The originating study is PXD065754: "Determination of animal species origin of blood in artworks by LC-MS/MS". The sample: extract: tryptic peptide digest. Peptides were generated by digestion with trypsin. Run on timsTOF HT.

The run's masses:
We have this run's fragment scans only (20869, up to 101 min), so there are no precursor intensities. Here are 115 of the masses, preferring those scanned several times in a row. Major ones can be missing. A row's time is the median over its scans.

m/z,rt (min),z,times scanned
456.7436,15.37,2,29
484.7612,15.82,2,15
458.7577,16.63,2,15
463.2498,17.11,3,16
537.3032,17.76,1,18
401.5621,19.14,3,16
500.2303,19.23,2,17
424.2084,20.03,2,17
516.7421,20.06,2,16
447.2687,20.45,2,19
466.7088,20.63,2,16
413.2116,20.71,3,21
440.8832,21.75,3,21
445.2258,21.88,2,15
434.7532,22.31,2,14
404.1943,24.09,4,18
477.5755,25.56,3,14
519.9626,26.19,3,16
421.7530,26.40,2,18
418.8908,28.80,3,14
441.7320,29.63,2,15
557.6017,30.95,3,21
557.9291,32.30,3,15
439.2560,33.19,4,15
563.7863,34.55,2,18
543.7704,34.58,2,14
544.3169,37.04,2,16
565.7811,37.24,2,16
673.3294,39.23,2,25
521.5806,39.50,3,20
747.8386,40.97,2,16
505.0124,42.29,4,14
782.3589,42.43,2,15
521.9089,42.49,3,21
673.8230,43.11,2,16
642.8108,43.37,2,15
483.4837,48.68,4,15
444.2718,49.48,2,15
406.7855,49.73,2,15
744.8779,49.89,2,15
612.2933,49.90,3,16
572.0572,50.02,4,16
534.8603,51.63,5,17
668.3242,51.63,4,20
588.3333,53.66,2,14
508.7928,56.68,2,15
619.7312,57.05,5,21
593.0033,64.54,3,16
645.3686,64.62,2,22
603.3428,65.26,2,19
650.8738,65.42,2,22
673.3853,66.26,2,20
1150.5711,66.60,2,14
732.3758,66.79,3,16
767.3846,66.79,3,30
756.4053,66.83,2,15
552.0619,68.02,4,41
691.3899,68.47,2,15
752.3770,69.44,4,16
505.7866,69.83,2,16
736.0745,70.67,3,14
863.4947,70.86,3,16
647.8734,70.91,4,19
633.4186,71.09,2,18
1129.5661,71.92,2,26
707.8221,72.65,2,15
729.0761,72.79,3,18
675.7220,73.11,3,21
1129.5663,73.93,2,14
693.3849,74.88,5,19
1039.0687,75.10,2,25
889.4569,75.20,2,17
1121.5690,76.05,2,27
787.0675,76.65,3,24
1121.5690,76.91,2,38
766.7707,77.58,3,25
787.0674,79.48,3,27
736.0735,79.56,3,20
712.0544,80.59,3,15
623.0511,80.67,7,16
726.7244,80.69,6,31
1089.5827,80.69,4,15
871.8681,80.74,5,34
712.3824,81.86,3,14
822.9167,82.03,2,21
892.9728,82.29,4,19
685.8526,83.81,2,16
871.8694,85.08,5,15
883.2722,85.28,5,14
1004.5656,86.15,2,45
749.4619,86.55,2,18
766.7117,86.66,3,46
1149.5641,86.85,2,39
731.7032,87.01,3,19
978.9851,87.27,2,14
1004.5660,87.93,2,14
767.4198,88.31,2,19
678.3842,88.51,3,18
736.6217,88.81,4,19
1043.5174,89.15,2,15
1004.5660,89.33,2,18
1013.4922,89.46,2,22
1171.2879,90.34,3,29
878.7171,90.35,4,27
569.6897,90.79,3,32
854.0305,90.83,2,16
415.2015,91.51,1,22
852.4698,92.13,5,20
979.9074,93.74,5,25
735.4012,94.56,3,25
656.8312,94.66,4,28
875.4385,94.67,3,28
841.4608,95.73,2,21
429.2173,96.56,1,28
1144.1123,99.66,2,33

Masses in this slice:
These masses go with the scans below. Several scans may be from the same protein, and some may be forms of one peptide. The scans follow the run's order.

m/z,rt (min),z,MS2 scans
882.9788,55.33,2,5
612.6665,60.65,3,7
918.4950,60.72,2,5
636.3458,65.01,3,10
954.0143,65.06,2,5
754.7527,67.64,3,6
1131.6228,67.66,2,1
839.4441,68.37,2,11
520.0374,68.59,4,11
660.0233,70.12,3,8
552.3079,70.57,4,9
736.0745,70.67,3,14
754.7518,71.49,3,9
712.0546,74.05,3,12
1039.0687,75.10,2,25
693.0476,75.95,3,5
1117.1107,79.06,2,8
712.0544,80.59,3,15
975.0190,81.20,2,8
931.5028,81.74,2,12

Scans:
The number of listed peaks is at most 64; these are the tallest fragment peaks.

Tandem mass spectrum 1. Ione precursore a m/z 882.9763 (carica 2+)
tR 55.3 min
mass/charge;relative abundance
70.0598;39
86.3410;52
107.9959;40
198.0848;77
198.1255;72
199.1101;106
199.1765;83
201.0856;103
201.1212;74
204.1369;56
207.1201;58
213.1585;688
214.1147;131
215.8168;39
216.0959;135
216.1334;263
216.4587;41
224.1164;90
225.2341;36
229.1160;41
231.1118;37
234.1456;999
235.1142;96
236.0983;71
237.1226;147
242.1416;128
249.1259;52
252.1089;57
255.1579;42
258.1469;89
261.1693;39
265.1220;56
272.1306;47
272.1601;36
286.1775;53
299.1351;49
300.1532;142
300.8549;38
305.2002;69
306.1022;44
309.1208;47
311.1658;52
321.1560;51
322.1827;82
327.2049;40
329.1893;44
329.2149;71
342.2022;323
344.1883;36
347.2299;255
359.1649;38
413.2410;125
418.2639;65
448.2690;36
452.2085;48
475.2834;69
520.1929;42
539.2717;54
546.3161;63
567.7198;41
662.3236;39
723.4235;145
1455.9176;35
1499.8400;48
What each peak is:
mz,ion
234.15,y2 +SK
347.23,y3 +L
418.26,y4 +A
475.28,y5 +G
546.32,y6 +A
213.16,b2 +LV
342.20,b3 +E
413.24,b4 +A
216.13,y2-H2O
329.21,y3-H2O
201.09,internal-EA
201.12,internal-LS
229.12,internal-VE
252.11,internal-NH
272.16,internal-ALS
300.15,internal-VEA
Peptide: LVEAVNHIDDIAGALSK
Confidence: 99%
Alternatives: n/a
Protein: Hemoglobin subunit alpha-A (HBA2, C7EJZ1) (or a close relative)

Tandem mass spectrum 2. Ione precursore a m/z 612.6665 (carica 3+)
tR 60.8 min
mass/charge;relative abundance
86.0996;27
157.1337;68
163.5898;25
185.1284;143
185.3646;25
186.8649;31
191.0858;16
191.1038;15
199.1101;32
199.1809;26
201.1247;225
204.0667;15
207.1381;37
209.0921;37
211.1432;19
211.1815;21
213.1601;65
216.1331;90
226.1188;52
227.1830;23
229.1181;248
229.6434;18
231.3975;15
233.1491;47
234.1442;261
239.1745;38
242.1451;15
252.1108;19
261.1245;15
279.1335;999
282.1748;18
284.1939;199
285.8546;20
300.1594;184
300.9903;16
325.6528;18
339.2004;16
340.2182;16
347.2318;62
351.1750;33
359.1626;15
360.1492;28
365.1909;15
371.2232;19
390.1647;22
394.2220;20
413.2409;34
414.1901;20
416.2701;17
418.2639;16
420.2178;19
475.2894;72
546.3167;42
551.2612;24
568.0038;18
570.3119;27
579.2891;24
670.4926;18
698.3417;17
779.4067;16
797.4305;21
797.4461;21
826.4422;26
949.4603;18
Compared with scan 1, the neutral mass is about 71.04 Da heavier. Recurring here: that scan's y2, y3, y4, y5 and y6. Shifted by that mass: that scan's b2 to 284.19 (b3 here), b3 to 413.24 (b4 here).
What each peak is:
mz,ion
234.14,y2 +SK
347.23,y3 +L
418.26,y4 +A
475.29,y5 +G
546.32,y6 +A
570.31,y11^2
826.44,y16^2
185.13,b2 +AL
284.19,b3 +V
413.24,b4 +E
216.13,y2-H2O
201.12,y4-NH3^2
157.13,a2
365.19,internal-NHI
Peptide: ALVEAVNHIDDIAGALSK
Confidence: 99%
Alternatives: n/a
Protein: Hemoglobin subunit alpha-A (HBA2, C7EJZ1) (or a close relative)

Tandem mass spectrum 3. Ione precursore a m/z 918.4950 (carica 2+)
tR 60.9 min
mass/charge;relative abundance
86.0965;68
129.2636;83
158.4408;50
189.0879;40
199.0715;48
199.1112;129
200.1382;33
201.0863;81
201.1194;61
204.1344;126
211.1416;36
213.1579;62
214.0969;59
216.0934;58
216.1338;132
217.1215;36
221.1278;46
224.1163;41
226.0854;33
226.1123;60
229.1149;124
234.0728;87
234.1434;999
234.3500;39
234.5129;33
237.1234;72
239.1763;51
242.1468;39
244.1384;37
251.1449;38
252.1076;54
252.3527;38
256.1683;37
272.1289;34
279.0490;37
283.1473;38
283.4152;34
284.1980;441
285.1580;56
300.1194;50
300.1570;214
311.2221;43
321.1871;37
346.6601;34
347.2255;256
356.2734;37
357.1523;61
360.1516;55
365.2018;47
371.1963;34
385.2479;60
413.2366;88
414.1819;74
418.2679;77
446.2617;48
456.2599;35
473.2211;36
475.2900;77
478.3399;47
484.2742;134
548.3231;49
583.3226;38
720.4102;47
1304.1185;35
What each peak is:
mz,ion
234.14,y2 +SK
347.23,y3 +L
418.27,y4 +A
475.29,y5 +G
284.20,b3 +ALV
413.24,b4 +E
484.27,b5 +A
216.13,y2-H2O
217.12,y2-NH3
201.09,internal-EA
213.16,internal-LV
229.11,internal-VE
242.15,internal-IAG
252.11,internal-NH
86.10,immonium L/I
Peptide: ALVEAVNHIDDIAGALSK
Confidence: 40%
Alternatives: n/a
Protein: Hemoglobin subunit alpha-A (HBA2, C7EJZ1) (or a close relative), if the peptide is right

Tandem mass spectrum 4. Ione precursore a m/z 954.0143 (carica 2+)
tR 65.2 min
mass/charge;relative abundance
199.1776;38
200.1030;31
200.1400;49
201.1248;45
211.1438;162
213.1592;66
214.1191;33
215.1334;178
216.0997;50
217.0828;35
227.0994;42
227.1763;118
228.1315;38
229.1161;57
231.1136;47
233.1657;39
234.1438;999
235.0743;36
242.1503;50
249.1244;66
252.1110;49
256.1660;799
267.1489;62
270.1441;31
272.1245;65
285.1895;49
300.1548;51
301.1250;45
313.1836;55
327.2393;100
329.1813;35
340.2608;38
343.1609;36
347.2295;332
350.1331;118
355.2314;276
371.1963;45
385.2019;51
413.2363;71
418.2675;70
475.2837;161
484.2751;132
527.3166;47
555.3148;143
Compared with scan 2, the neutral mass is about 71.04 Da heavier. Shared peaks include scan 2's y2, y3, y4 and y5. Moved by the same mass: scan 2's b2 to 256.17 (b3 here), b3 to 355.23 (b4 here), b4 to 484.28 (b5 here).
What each peak is:
mz,ion
234.14,y2 +SK
347.23,y3 +L
418.27,y4 +A
475.28,y5 +G
256.17,b3 +AAL
355.23,b4 +V
484.28,b5 +E
555.31,b6 +A
327.24,a4
527.32,a6
200.10,internal-AGA
201.12,internal-LS
213.16,internal-LV
214.12,internal-VN
229.12,internal-VE
242.15,internal-IAG
252.11,internal-NH
300.15,internal-VEA
329.18,internal-GALS
413.24,internal-ALVE
Peptide: AALVEAVNHIDDIAGALSK
Confidence: 60%
Alternatives: n/a
Protein: Hemoglobin subunit alpha-A (HBA2, C7EJZ1) (or a close relative), if the peptide is right

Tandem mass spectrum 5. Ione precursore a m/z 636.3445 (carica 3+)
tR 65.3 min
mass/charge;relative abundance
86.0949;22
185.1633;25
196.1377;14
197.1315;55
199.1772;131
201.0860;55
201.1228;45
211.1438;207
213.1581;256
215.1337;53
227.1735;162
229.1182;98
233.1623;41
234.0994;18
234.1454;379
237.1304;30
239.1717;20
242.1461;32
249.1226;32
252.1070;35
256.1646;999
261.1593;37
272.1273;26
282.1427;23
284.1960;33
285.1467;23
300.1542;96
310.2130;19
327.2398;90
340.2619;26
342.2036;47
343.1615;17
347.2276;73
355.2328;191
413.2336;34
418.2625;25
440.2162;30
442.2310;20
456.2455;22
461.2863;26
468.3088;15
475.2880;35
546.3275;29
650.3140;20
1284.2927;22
Compared with scan 2, this peptide measures about 71.03 Da heavier. Recurring here: scan 2's y2, y3, y4, y5 and y6. Moved by the same mass: that scan's b2 to 256.16 (b3 here), b3 to 355.23 (b4 here).
What each peak is:
mz,ion
234.15,y2 +SK
347.23,y3 +L
418.26,y4 +A
475.29,y5 +G
546.33,y6 +A
256.16,b3 +AAL
355.23,b4 +V
201.12,y4-NH3^2
327.24,a4
185.16,internal-LV-CO
201.09,internal-EA
213.16,internal-LV
229.12,internal-VE
252.11,internal-NH
282.14,internal-VEA-H2O
284.20,internal-ALV
300.15,internal-VEA
342.20,internal-LVE
86.09,immonium L/I
Peptide: AALVEAVNHIDDIAGALSK
Confidence: 90%
Alternatives: n/a
Protein: Hemoglobin subunit alpha-A (HBA2, C7EJZ1) (or a close relative)

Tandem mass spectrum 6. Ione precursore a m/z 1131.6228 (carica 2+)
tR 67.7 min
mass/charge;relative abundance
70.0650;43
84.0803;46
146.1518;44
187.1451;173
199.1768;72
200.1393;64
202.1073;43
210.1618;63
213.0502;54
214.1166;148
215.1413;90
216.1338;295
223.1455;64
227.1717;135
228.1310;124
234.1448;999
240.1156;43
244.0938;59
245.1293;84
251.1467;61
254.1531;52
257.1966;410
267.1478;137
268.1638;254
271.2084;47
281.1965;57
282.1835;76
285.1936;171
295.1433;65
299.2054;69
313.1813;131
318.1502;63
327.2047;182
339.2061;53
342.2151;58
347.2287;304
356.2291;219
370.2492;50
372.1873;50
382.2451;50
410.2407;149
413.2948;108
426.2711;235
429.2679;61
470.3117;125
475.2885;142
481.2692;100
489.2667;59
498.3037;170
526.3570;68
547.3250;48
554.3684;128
What each peak is: no assignments
Peptide: not identified

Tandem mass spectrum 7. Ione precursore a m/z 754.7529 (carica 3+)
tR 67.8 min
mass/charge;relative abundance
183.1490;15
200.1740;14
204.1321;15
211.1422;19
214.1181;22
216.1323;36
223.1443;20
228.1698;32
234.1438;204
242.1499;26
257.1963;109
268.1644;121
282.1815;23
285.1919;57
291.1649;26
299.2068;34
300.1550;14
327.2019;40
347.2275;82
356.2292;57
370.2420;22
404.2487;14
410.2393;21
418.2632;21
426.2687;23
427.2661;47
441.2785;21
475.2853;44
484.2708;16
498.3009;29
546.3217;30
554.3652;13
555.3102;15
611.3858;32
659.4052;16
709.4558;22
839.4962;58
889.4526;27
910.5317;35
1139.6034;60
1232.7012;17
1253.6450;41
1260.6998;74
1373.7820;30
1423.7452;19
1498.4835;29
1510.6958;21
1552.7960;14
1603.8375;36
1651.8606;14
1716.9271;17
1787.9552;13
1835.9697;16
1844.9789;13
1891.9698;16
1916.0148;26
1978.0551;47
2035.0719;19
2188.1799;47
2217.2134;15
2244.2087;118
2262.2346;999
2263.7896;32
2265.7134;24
Against scan 5, this peptide measures about 355.23 Da heavier. Recurring here: that scan's y2, y3, y4, y5 and y6. Shifted by that mass: scan 5's b3 to 611.39 (b6 here).
What each peak is:
mz,ion
234.14,y2 +SK
347.23,y3 +L
418.26,y4 +A
475.29,y5 +G
546.32,y6 +A
659.41,y7 +I
889.45,y9 +DD
1139.60,y11 +HI
1253.65,y12 +N
1423.75,y14 +AV
1552.80,y15 +E
1651.86,y16 +V
1835.97,y18 +AL
1978.06,y20 +AA
285.19,b2 +(+57.02)-KV
356.23,b3 +A
427.27,b4 +A
498.30,b5 +A
611.39,b6 +L
839.50,b8 +VE
910.53,b9 +A
1260.70,b12 +VNH
1373.78,b13 +I
1603.84,b15 +DD
1716.93,b16 +I
1787.96,b17 +A
1844.98,b18 +G
1916.01,b19 +A
216.13,y2-H2O
268.16,b2-NH3
410.24,b4-NH3
257.20,a2
1232.70,a12
2262.23,parent
214.12,internal-VN
242.15,internal-VAA
300.16,internal-VEA
327.20,internal-AAAL
Peptide: (+57.02)-KVAAALVEAVNHIDDIAGALSK
Confidence: 70%
Alternatives: n/a
Protein: Hemoglobin subunit alpha-A (HBA2, C7EJZ1) (or a close relative), if the peptide is right

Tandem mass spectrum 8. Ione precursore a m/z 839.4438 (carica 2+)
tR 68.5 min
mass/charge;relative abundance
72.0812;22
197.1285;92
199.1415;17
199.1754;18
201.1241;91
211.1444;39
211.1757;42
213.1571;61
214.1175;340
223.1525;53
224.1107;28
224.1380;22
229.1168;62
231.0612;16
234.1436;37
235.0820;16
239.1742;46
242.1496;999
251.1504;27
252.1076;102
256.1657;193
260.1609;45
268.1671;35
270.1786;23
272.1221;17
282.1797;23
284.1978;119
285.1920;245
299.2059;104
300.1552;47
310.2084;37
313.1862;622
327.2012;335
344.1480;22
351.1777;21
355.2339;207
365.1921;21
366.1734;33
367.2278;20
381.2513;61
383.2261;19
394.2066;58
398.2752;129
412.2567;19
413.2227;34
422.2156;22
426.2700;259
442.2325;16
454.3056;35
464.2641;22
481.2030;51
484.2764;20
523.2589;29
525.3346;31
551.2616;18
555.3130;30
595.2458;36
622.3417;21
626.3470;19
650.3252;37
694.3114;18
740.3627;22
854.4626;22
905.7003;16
What each peak is:
mz,ion
260.16,y3 +IAG
740.36,y7
242.15,b3 +VAA
313.19,b4 +A
426.27,b5 +L
525.33,b6 +V
224.14,b3-H2O
285.19,a4
398.28,a5
214.12,internal-AAA
256.17,internal-AAL
284.20,internal-ALV
300.16,internal-VEA
327.20,internal-AAAL
351.18,internal-VNH
355.23,internal-AALV
365.19,internal-NHI
366.17,internal-HID
422.22,internal-AVNH
464.26,internal-VNHI
481.20,internal-HIDD
72.08,immonium V
Peptide: VAAALVEAVNHIDDIAG
Confidence: 30%
Alternatives: n/a
Protein: Hemoglobin subunit alpha-A (HBA2, C7EJZ1) (or a close relative), if the peptide is right

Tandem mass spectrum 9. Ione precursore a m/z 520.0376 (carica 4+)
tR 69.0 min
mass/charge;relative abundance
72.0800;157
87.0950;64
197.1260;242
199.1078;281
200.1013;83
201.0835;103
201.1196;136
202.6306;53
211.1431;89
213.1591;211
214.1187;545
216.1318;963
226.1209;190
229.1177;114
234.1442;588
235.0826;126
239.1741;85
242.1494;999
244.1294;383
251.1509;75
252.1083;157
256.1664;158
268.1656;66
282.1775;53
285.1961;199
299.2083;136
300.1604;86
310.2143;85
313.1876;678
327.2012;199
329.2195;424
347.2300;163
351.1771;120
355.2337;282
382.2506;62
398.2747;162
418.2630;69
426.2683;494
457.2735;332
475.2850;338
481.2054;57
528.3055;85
Compared with scan 5, the neutral mass is about 170.11 Da heavier. The peaks in common include scan 5's y2, y3, y4 and y5. Moved by the same mass: that scan's b3 to 426.27 (b5 here).
What each peak is:
mz,ion
234.14,y2 +SK
347.23,y3 +L
418.26,y4 +A
475.29,y5 +G
242.15,b3 +VAA
313.19,b4 +A
426.27,b5 +L
216.13,y2-H2O
329.22,y3-H2O
201.12,y4-NH3^2
457.27,y5-H2O
528.31,y6-H2O
398.27,a5
200.10,internal-AGA
213.16,internal-LV
214.12,internal-VN
229.12,internal-VE
251.15,internal-HI
252.11,internal-NH
256.17,internal-AAL
327.20,internal-AAAL
351.18,internal-VNH
355.23,internal-AALV
481.21,internal-HIDD
72.08,immonium V
Peptide: VAAALVEAVNHIDDIAGALSK
Confidence: 90%
Alternatives: n/a
Protein: Hemoglobin subunit alpha-A (HBA2, C7EJZ1) (or a close relative)

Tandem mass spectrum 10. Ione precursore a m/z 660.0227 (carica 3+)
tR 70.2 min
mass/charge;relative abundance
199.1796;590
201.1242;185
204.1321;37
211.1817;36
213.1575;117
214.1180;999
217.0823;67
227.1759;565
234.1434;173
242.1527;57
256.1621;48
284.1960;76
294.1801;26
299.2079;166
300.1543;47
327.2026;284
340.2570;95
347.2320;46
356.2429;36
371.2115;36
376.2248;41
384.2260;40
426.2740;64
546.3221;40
Against scan 5, this peptide measures about 71.03 Da heavier. The peaks in common include that scan's y2, y3 and y6. Shifted by that mass: scan 5's b3 to 327.20 (b4 here), b4 to 426.27 (b5 here).
What each peak is:
mz,ion
234.14,y2 +SK
347.23,y3 +L
546.32,y6 +AGA
214.12,b3 +AAA
327.20,b4 +L
426.27,b5 +V
201.12,y4-NH3^2
299.21,a4
213.16,internal-LV
284.20,internal-ALV
300.15,internal-VEA
Peptide: AAALVEAVNHIDDIAGALSK
Confidence: 75%
Alternatives: n/a
Protein: Hemoglobin subunit alpha-A (HBA2, C7EJZ1) (or a close relative), if the peptide is right

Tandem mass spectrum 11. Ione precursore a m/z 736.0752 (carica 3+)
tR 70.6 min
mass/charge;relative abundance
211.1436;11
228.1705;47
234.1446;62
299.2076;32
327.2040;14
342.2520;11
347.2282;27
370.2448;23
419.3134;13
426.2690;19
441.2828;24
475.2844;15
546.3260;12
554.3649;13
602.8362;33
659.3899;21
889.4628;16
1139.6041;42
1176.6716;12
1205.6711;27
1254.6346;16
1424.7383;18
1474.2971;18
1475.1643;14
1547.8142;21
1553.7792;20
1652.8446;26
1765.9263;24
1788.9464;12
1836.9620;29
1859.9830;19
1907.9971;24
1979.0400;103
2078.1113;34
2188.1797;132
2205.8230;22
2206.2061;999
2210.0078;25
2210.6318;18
Relative to scan 9, the neutral mass is about 129.08 Da heavier. The peaks in common include scan 9's y2, y3 and y5.
What each peak is:
mz,ion
234.14,y2 +SK
347.23,y3 +L
475.28,y5 +GA
546.33,y6 +A
889.46,y9 +DDI
1139.60,y11 +HI
1254.63,y12 +N(+0.98)
1424.74,y14 +AV
1553.78,y15 +E
1652.84,y16 +V
1765.93,y17 +L
1836.96,y18 +A
1908.00,y19 +A
1979.04,y20 +A
2078.11,y21 +V
228.17,b2 +KV
299.21,b3 +A
370.24,b4 +A
441.28,b5 +A
554.36,b6 +L
602.84,b12^2
1547.81,b15 +IDD
1788.95,b18 +IAG
1859.98,b19 +A
211.14,b2-NH3
342.25,a4
2206.21,parent
327.20,internal-AAAL
Peptide: KVAAALVEAVN(+0.98)HIDDIAGALSK
Confidence: 99%
Alternatives: n/a
Protein: Hemoglobin subunit alpha-A (HBA2, C7EJZ1) (or a close relative)

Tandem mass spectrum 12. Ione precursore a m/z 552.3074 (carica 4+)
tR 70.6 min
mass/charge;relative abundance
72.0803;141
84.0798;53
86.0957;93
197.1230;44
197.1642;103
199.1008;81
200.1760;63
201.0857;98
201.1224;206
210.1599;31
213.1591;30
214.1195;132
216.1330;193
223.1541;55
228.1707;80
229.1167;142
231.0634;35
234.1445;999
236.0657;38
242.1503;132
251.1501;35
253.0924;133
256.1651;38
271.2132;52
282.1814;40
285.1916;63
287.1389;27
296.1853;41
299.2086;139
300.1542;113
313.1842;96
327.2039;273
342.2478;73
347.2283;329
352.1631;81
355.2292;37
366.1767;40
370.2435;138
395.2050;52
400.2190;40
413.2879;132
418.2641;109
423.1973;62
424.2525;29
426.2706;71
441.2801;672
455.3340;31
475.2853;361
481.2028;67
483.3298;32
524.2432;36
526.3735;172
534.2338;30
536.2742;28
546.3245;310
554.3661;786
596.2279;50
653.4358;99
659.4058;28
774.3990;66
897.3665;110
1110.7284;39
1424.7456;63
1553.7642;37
Same neutral mass as scan 11, in a different charge state and at about the same time. Shared peaks include scan 11's b5, b6, y2, y3, y5, y6, y14 and y15.
What each peak is:
mz,ion
234.14,y2 +SK
347.23,y3 +L
418.26,y4 +A
475.29,y5 +G
546.32,y6 +A
659.41,y7 +I
1424.75,y14
1553.76,y15 +E
228.17,b2 +KV
299.21,b3 +A
370.24,b4 +A
441.28,b5 +A
554.37,b6 +L
653.44,b7 +V
774.40,b15^2
216.13,y2-H2O
201.12,y4-NH3^2
210.16,b2-H2O
282.18,b3-NH3
424.25,b5-NH3
200.18,a2
271.21,a3
342.25,a4
413.29,a5
526.37,a6
201.09,internal-EA
213.16,internal-LV
214.12,internal-AAA
223.15,internal-HI-CO
229.12,internal-VE
242.15,internal-VAA
251.15,internal-HI
253.09,internal-N(+0.98)H
256.17,internal-AAL
300.15,internal-VEA
313.18,internal-VAAA
327.20,internal-AAAL
352.16,internal-VN(+0.98)H
366.18,internal-N(+0.98)HI
423.20,internal-AVN(+0.98)H
481.20,internal-N(+0.98)HID
72.08,immonium V
84.08,immonium K-NH3
86.10,immonium L/I
Peptide: KVAAALVEAVN(+0.98)HIDDIAGALSK
Confidence: 90%
Alternatives: n/a
Protein: Hemoglobin subunit alpha-A (HBA2, C7EJZ1) (or a close relative)

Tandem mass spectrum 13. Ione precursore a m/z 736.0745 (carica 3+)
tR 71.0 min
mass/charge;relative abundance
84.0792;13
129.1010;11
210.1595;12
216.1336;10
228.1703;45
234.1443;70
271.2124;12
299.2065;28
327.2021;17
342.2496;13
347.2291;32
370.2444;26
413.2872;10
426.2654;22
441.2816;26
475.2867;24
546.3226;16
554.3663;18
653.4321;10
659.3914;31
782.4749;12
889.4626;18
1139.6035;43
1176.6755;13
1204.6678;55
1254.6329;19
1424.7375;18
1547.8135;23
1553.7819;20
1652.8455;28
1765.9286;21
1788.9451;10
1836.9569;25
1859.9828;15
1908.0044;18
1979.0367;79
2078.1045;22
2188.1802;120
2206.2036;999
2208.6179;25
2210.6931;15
Same neutral mass as scan 12, in a different charge state and at about the same time. Shared peaks include that scan's b6, b7, y2, y3, y5, y6, y14 and y15.
What each peak is:
mz,ion
234.14,y2 +SK
347.23,y3 +L
475.29,y5 +GA
546.32,y6 +A
889.46,y9 +DDI
1139.60,y11 +HI
1254.63,y12 +N(+0.98)
1424.74,y14 +AV
1553.78,y15 +E
1652.85,y16 +V
1765.93,y17 +L
1836.96,y18 +A
1908.00,y19 +A
1979.04,y20 +A
2078.10,y21 +V
228.17,b2 +KV
299.21,b3 +A
370.24,b4 +A
441.28,b5 +A
554.37,b6 +L
653.43,b7 +V
782.47,b8 +E
1204.67,b12
1547.81,b15 +IDD
1788.95,b18 +IAG
1859.98,b19 +A
129.10,y1-H2O
216.13,y2-H2O
210.16,b2-H2O
271.21,a3
342.25,a4
413.29,a5
1176.68,a12
2206.20,parent
327.20,internal-AAAL
84.08,immonium K-NH3
Peptide: KVAAALVEAVN(+0.98)HIDDIAGALSK
Confidence: 99%
Alternatives: n/a
Protein: Hemoglobin subunit alpha-A (HBA2, C7EJZ1) (or a close relative)

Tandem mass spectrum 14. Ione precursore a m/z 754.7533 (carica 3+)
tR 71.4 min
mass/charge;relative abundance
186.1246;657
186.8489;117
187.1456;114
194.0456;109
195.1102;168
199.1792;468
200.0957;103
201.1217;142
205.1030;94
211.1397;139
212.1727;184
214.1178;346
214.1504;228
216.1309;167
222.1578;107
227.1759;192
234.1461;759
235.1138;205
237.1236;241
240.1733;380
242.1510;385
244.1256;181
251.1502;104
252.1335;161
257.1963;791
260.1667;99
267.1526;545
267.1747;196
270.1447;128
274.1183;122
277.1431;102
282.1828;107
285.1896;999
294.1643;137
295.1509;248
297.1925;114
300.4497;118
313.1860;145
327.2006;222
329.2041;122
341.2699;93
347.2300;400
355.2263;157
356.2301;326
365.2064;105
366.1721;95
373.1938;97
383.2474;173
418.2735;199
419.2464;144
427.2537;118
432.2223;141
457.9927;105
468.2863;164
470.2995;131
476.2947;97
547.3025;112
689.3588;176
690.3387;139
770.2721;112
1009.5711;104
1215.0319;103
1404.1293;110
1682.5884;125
What each peak is: no assignments
Peptide: none found

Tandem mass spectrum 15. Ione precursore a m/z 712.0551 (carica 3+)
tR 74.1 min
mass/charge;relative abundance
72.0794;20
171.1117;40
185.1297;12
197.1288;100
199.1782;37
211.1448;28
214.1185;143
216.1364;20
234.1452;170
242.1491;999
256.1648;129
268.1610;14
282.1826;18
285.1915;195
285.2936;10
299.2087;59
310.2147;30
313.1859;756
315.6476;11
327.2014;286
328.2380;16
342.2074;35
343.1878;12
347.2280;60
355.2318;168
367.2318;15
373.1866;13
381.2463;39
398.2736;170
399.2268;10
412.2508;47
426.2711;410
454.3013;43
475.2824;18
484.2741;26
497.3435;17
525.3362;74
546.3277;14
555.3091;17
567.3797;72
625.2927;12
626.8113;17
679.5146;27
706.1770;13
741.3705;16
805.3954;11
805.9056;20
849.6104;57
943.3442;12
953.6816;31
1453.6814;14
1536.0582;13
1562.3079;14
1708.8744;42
What each peak is:
mz,ion
234.15,y2 +SK
347.23,y3 +L
475.28,y5 +GA
546.33,y6 +A
1708.87,y16
171.11,b2 +VA
242.15,b3 +A
313.19,b4 +A
426.27,b5 +L
525.34,b6 +V
216.14,y2-H2O
285.19,a4
398.27,a5
497.34,a6
185.13,internal-AL
214.12,internal-VN
256.16,internal-AAL
327.20,internal-AAAL
355.23,internal-AALV
72.08,immonium V
Peptide: VAAALVEAVNH(+57.02)IDDIAGALSK
Confidence: 10%
Alternatives: VAAALVEAVNHID(+57.02)DIAGALSK, probability 10%; VAAALVEAVNHIDD(+57.02)IAGALSK, probability 10%
Protein: Hemoglobin subunit alpha-A (HBA2, C7EJZ1) (or a close relative), if the peptide is right

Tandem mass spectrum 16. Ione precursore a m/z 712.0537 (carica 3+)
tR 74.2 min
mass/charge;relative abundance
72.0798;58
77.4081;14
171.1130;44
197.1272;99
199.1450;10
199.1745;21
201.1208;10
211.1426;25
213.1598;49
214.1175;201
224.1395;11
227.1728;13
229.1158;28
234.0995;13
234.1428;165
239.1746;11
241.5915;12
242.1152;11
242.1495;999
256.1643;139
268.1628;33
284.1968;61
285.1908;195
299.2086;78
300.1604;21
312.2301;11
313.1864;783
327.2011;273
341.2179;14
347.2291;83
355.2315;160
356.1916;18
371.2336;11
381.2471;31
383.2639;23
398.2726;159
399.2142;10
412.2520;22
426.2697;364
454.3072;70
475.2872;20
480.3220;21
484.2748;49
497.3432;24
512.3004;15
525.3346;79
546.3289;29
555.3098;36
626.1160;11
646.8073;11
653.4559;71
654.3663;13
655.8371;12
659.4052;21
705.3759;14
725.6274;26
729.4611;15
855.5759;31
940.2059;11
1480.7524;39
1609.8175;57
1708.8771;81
What each peak is:
mz,ion
234.14,y2 +SK
347.23,y3 +L
475.29,y5 +GA
546.33,y6 +A
659.41,y7 +I
655.84,y12^2
705.38,y13^2 +V
1480.75,y14 +A
1609.82,y15 +E
1708.88,y16 +V
171.11,b2 +VA
242.15,b3 +A
313.19,b4 +A
426.27,b5 +L
525.33,b6 +V
201.12,y4-NH3^2
224.14,b3-H2O
285.19,a4
398.27,a5
497.34,a6
213.16,internal-LV
214.12,internal-VN
229.12,internal-VE
256.16,internal-AAL
284.20,internal-ALV
327.20,internal-AAAL
355.23,internal-AALV
72.08,immonium V
Peptide: VAAALVEAVNH(+57.02)IDDIAGALSK
Confidence: 25%
Alternatives: VAAALVEAVNHID(+57.02)DIAGALSK, probability 25%; VAAALVEAVNHIDD(+57.02)IAGALSK, probability 25%
Protein: Hemoglobin subunit alpha-A (HBA2, C7EJZ1) (or a close relative), if the peptide is right

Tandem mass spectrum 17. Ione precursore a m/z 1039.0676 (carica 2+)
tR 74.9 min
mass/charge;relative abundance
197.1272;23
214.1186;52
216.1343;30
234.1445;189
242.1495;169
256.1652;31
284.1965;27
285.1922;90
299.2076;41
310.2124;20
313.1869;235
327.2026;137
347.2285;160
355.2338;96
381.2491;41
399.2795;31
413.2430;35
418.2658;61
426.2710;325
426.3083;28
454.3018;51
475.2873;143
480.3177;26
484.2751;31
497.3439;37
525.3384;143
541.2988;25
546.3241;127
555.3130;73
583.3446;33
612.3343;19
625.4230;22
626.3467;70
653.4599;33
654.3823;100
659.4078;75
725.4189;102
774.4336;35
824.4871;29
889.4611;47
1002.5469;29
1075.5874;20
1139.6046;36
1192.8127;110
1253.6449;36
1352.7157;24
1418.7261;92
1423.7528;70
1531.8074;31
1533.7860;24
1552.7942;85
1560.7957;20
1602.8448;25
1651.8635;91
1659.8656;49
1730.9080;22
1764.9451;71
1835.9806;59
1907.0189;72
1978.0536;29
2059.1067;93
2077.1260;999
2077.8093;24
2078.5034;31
The same neutral mass as scan 9, at another charge, but 6 min later. Shared peaks include that scan's b3, b4, b5, y2, y3, y4 and y5.
What each peak is:
mz,ion
234.14,y2 +SK
347.23,y3 +L
418.27,y4 +A
475.29,y5 +G
546.32,y6 +A
659.41,y7 +I
774.43,y8 +D
889.46,y9 +D
1002.55,y10 +I
1139.60,y11 +H
1253.64,y12 +N
1352.72,y13 +V
1423.75,y14 +A
1552.79,y15 +E
1651.86,y16 +V
1764.95,y17 +L
1835.98,y18 +A
1907.02,y19 +A
1978.05,y20 +A
242.15,b3 +VAA
313.19,b4 +A
426.27,b5 +L
525.34,b6 +V
654.38,b7 +E
725.42,b8 +A
824.49,b9 +V
1075.59,b11 +NH
1418.73,b14 +IDD
1531.81,b15 +I
1602.84,b16 +A
1659.87,b17 +G
1730.91,b18 +A
216.13,y2-H2O
285.19,a4
497.34,a6
2077.13,parent
214.12,internal-VN
256.17,internal-AAL
284.20,internal-ALV
327.20,internal-AAAL
355.23,internal-AALV
Peptide: VAAALVEAVNHIDDIAGALSK
Confidence: 99%
Alternatives: n/a
Protein: Hemoglobin subunit alpha-A (HBA2, C7EJZ1) (or a close relative)

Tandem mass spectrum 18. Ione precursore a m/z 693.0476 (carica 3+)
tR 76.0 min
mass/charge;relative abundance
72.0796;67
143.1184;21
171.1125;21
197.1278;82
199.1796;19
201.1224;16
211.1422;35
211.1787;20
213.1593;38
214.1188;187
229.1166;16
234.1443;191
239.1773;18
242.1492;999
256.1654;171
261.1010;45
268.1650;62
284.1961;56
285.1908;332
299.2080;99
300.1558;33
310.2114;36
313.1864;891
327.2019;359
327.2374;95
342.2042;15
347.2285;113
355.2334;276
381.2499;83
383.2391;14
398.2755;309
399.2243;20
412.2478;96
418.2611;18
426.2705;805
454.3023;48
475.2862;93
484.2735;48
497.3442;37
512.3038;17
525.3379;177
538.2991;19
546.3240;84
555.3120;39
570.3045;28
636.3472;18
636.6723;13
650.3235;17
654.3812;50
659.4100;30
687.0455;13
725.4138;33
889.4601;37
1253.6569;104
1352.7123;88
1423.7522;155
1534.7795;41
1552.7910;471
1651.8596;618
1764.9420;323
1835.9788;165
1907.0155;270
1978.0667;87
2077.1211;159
Same neutral mass as scan 9, at another charge, but 7 min later. The peaks in common include that scan's b3, b4, b5, y2, y3, y4 and y5.
What each peak is:
mz,ion
234.14,y2 +SK
347.23,y3 +L
418.26,y4 +A
475.29,y5 +G
546.32,y6 +A
659.41,y7 +I
889.46,y9 +DD
570.30,y11^2 +HI
1352.71,y13 +VN
1423.75,y14 +A
1552.79,y15 +E
1651.86,y16 +V
1764.94,y17 +L
1835.98,y18 +A
1907.02,y19 +A
636.35,y19^3
1978.07,y20 +A
171.11,b2 +VA
242.15,b3 +A
313.19,b4 +A
426.27,b5 +L
525.34,b6 +V
654.38,b7 +E
725.41,b8 +A
538.30,b11^2 +VNH
201.12,y4-NH3^2
1534.78,y15-H2O
143.12,a2
285.19,a4
398.28,a5
497.34,a6
687.05,parent-H2O^3
2077.12,parent
213.16,internal-LV
214.12,internal-VN
229.12,internal-VE
256.17,internal-AAL
284.20,internal-ALV
300.16,internal-VEA
327.20,internal-AAAL
342.20,internal-LVE
355.23,internal-AALV
399.22,internal-VEAV
72.08,immonium V
Peptide: VAAALVEAVNHIDDIAGALSK
Confidence: 99%
Alternatives: n/a
Protein: Hemoglobin subunit alpha-A (HBA2, C7EJZ1) (or a close relative)

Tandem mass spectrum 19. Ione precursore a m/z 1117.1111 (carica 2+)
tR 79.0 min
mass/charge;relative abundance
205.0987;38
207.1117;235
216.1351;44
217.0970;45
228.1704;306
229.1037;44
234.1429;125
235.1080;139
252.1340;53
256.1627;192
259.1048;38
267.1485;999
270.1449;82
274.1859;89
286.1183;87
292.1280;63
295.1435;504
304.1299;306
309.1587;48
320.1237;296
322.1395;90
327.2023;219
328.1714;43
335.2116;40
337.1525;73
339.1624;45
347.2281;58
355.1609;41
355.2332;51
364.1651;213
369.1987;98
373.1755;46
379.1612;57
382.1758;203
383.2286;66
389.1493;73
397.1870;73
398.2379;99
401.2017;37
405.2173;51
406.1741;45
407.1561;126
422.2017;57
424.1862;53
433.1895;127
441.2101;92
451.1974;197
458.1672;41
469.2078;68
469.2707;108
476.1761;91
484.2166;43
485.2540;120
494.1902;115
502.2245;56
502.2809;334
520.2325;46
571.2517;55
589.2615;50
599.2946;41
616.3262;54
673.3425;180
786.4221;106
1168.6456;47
What each peak is: no assignments
Peptide: unknown

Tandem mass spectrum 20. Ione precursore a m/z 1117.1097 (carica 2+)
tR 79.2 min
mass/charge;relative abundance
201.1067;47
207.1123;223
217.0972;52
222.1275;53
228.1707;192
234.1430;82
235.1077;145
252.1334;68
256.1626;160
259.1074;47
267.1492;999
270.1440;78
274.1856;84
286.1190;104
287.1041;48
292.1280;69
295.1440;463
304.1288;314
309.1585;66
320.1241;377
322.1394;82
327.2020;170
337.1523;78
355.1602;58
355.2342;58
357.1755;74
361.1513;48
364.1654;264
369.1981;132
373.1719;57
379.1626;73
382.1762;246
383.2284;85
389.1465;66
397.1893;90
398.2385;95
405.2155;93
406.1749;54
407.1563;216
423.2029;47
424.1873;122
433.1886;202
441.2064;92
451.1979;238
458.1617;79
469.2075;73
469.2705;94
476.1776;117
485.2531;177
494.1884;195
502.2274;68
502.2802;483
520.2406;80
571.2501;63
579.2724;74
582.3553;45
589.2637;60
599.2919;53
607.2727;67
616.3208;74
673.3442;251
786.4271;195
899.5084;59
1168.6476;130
What each peak is: no assignments
Peptide: none found

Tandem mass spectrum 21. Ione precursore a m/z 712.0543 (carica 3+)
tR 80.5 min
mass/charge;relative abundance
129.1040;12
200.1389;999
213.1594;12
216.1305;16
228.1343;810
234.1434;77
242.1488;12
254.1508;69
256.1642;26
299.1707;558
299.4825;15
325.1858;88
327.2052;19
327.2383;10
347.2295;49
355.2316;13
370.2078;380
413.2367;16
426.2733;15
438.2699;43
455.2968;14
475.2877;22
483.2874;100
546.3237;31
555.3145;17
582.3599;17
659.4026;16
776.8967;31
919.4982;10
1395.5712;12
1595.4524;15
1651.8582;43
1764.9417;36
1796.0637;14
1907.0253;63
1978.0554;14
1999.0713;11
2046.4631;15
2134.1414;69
Compared with scan 9, the neutral mass is about 57.02 Da heavier. Recurring here: scan 9's y2, y3 and y5. Moved by the same mass: that scan's b3 to 299.17, b4 to 370.21, b5 to 483.29.
What each peak is:
mz,ion
234.14,y2 +SK
347.23,y3 +L
475.29,y5 +GA
546.32,y6 +A
659.40,y7 +I
776.90,y15^2
1651.86,y16 +V
1764.94,y17 +L
1907.03,y19 +AA
1978.06,y20 +A
228.13,b2 +(+57.02)-VA
299.17,b3 +A
370.21,b4 +A
483.29,b5 +L
582.36,b6 +V
216.13,y2-H2O
129.10,a1
200.14,a2
455.30,a5
2134.14,parent
213.16,internal-LV
242.15,internal-IAG
256.16,internal-AAL
355.23,internal-AALV
413.24,internal-ALVE
Peptide: (+57.02)-VAAALVEAVNHIDDIAGALSK
Confidence: 90%
Alternatives: n/a
Protein: Hemoglobin subunit alpha-A (HBA2, C7EJZ1) (or a close relative)

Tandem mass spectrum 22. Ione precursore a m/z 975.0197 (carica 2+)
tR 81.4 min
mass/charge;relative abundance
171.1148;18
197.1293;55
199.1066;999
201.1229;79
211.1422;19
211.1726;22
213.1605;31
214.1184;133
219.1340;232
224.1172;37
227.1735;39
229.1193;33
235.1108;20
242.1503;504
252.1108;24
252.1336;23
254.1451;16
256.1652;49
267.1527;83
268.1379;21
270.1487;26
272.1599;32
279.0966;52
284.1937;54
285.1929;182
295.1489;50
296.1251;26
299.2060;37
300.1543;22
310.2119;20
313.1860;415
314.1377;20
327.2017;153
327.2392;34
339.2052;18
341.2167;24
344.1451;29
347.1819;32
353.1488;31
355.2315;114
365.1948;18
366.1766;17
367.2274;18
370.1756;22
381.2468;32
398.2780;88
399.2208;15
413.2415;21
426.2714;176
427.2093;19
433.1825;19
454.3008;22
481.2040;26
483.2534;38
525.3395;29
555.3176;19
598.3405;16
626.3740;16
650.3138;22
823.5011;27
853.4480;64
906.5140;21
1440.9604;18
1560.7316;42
Against scan 17, this peptide measures about 128.10 Da lighter. The peaks in common include scan 17's b3, b4, b5 and b6. Shifted by that mass: that scan's y3 to 219.13 (y2 here).
What each peak is:
mz,ion
219.13,y2 +LS
171.11,b2 +VA
242.15,b3 +A
313.19,b4 +A
426.27,b5 +L
525.34,b6 +V
201.12,y2-H2O
272.16,y3-H2O
285.19,a4
398.28,a5
214.12,internal-AAA
256.17,internal-AAL
300.15,internal-VEA
327.20,internal-AAAL
344.15,internal-IDD
355.23,internal-AALV
365.19,internal-NHI
366.18,internal-HID
399.22,internal-VEAV
413.24,internal-ALVE
481.20,internal-HIDD
Peptide: VAAALVEAVNHIDDIAGALS
Confidence: 65%
Alternatives: n/a
Protein: Hemoglobin subunit alpha-A (HBA2, C7EJZ1) (or a close relative), if the peptide is right

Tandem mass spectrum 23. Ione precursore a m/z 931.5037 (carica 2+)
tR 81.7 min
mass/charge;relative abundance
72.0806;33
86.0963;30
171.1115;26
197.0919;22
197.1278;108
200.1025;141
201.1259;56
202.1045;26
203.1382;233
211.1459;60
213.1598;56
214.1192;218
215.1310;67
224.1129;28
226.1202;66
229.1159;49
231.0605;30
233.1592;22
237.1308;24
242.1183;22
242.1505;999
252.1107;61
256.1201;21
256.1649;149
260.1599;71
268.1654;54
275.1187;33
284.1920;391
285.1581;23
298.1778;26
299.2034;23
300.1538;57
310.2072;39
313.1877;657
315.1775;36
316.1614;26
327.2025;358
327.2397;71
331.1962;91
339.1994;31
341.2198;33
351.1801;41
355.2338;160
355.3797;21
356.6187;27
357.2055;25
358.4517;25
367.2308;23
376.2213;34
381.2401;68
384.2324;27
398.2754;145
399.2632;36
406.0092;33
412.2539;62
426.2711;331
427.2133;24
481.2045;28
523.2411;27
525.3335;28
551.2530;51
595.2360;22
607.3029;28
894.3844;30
Relative to scan 17, this peptide measures about 215.13 Da lighter. Shared peaks include that scan's b3, b4, b5 and b6. Shifted by that mass: scan 17's y4 to 203.14 (y2 here), y5 to 260.16 (y3 here), y6 to 331.20 (y4 here).
What each peak is:
mz,ion
203.14,y2 +AL
260.16,y3 +G
331.20,y4 +A
171.11,b2 +VA
242.15,b3 +A
313.19,b4 +A
426.27,b5 +L
525.33,b6 +V
398.28,a5
200.10,internal-AGA
213.16,internal-LV
214.12,internal-VN
224.11,internal-NH-CO
229.12,internal-VE
231.06,internal-DD
252.11,internal-NH
256.16,internal-AAL
300.15,internal-VEA
327.20,internal-AAAL
355.23,internal-AALV
481.20,internal-HIDD
72.08,immonium V
86.10,immonium L/I
Peptide: VAAALVEAVNHIDDIAGAL
Confidence: 60%
Alternatives: n/a
Protein: Hemoglobin subunit alpha-A (HBA2, C7EJZ1) (or a close relative), if the peptide is right

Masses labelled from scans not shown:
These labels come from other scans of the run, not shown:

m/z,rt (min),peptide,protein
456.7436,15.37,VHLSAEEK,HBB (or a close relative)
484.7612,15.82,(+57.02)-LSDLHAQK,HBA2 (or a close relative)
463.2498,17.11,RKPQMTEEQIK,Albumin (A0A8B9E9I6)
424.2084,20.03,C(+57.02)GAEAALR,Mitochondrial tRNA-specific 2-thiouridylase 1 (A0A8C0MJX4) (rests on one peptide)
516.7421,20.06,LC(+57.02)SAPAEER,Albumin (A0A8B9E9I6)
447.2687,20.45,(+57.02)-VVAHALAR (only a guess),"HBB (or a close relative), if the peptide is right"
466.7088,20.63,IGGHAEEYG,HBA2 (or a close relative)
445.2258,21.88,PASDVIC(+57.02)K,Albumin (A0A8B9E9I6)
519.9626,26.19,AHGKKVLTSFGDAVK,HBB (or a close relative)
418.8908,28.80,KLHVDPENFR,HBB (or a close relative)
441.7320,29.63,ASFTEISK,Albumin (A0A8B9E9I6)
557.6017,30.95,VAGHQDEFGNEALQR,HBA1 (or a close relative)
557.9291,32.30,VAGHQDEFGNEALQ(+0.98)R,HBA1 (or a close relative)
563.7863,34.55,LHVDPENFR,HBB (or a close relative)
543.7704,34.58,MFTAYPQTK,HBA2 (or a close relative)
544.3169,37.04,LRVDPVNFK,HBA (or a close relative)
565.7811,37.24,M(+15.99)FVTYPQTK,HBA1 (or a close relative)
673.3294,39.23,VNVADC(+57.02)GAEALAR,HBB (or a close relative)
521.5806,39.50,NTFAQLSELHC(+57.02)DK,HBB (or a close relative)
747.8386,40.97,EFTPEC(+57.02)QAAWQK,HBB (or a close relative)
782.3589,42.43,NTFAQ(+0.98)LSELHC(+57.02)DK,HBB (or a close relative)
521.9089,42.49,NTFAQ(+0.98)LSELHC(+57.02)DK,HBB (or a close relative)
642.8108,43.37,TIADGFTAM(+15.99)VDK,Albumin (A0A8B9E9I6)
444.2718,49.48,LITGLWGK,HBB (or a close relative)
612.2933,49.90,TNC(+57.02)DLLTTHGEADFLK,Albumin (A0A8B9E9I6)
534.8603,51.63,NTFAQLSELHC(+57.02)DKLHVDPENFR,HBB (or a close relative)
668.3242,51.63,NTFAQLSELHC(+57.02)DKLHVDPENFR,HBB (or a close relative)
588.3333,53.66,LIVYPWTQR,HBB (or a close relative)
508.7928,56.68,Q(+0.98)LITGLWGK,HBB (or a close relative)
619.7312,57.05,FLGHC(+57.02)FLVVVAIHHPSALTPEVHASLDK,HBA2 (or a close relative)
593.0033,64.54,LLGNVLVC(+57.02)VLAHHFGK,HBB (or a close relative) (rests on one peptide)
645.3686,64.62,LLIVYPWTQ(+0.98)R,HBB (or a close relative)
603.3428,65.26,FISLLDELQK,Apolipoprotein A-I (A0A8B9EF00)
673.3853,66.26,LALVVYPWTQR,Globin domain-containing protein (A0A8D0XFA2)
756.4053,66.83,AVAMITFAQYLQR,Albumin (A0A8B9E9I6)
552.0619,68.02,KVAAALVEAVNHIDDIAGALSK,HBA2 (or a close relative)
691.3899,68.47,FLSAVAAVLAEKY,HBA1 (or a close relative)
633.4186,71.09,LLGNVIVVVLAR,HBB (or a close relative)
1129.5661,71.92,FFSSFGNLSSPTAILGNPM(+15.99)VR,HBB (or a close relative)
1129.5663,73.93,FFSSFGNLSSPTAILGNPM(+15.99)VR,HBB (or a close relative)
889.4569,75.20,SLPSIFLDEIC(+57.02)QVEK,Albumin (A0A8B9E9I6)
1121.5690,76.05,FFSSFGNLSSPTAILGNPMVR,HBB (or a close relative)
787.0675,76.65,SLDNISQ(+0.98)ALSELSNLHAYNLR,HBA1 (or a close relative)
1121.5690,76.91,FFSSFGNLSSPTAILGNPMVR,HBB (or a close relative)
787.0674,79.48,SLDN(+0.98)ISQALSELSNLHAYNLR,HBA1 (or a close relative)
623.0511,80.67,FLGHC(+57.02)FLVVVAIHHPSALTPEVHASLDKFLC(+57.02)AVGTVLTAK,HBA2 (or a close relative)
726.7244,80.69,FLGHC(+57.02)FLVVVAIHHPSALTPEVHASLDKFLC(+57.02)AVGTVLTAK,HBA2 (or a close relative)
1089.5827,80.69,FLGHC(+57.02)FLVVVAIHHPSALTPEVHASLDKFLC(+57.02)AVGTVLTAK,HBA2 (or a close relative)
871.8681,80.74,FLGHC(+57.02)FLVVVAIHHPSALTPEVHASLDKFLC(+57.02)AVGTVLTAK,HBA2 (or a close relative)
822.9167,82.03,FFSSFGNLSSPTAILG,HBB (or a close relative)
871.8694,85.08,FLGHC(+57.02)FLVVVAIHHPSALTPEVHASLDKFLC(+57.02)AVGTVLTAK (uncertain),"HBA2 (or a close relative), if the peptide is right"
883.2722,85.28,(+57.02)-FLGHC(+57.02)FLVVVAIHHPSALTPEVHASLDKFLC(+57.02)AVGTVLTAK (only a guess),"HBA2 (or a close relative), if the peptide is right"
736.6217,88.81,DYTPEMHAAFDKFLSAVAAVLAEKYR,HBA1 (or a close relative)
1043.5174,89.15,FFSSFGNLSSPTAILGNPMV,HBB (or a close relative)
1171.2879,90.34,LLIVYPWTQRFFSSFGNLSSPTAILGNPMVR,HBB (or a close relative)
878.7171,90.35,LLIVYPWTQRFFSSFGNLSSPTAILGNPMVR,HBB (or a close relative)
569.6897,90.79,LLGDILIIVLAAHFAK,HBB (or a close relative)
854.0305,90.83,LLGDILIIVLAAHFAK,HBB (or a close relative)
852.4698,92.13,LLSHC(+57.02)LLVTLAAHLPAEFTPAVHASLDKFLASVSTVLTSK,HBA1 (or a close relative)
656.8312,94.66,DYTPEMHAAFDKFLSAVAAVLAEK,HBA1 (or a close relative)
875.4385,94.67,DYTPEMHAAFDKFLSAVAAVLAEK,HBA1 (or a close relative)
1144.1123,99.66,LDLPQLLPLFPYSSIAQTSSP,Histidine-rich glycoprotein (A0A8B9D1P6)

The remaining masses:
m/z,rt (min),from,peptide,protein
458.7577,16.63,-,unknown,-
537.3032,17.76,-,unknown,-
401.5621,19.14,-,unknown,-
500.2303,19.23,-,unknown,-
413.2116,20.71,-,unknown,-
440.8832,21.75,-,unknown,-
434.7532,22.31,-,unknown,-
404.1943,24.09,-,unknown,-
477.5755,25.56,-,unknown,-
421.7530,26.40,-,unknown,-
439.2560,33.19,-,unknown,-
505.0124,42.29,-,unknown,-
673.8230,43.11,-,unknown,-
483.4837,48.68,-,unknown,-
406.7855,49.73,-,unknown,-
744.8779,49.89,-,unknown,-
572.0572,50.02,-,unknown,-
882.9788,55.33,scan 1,LVEAVNHIDDIAGALSK,HBA2 (or a close relative)
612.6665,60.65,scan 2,ALVEAVNHIDDIAGALSK,HBA2 (or a close relative)
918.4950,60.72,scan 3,ALVEAVNHIDDIAGALSK (only a guess),"HBA2 (or a close relative), if the peptide is right"
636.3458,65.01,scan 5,AALVEAVNHIDDIAGALSK,HBA2 (or a close relative)
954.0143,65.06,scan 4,AALVEAVNHIDDIAGALSK (uncertain),"HBA2 (or a close relative), if the peptide is right"
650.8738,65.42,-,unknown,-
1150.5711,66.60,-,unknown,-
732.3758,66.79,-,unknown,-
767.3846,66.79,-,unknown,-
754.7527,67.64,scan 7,(+57.02)-KVAAALVEAVNHIDDIAGALSK (uncertain),"HBA2 (or a close relative), if the peptide is right"
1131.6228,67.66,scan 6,unknown,-
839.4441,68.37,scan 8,VAAALVEAVNHIDDIAG (only a guess),"HBA2 (or a close relative), if the peptide is right"
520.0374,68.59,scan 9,VAAALVEAVNHIDDIAGALSK,HBA2 (or a close relative)
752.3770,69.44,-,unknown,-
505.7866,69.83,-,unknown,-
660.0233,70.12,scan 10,AAALVEAVNHIDDIAGALSK (uncertain),"HBA2 (or a close relative), if the peptide is right"
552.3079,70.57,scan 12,KVAAALVEAVN(+0.98)HIDDIAGALSK,HBA2 (or a close relative)
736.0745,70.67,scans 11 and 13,KVAAALVEAVN(+0.98)HIDDIAGALSK,HBA2 (or a close relative)
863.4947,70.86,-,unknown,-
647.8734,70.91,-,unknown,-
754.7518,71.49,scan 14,unknown,-
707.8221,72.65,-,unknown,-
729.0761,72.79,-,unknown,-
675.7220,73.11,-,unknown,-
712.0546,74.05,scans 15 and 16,VAAALVEAVNH(+57.02)IDDIAGALSK (only a guess),"HBA2 (or a close relative), if the peptide is right"
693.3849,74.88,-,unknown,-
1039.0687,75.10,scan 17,VAAALVEAVNHIDDIAGALSK,HBA2 (or a close relative)
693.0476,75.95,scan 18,VAAALVEAVNHIDDIAGALSK,HBA2 (or a close relative)
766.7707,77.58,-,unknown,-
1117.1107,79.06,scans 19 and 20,unknown,-
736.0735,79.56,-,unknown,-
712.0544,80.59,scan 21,(+57.02)-VAAALVEAVNHIDDIAGALSK,HBA2 (or a close relative)
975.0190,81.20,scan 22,VAAALVEAVNHIDDIAGALS (uncertain),"HBA2 (or a close relative), if the peptide is right"
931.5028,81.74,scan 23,VAAALVEAVNHIDDIAGAL (uncertain),"HBA2 (or a close relative), if the peptide is right"
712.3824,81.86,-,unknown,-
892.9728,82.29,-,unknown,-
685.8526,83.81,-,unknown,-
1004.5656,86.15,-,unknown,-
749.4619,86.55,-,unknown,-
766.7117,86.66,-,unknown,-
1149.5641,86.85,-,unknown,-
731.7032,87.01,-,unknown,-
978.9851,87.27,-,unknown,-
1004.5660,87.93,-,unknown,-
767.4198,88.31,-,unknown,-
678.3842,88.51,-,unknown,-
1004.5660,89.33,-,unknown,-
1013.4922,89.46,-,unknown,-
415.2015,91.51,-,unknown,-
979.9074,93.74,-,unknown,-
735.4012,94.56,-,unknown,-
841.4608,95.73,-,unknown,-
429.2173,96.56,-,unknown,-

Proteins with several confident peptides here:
- Scans 1, 2, 5, 9, 11, 12, 13, 17, 18 and 21: 5 peptides of Hemoglobin subunit alpha-A (HBA2, C7EJZ1). These scans cover residues 62-83 of its 142 residues. Scans 3, 4, 7, 8, 10, 15, 16, 22 and 23 may belong here too.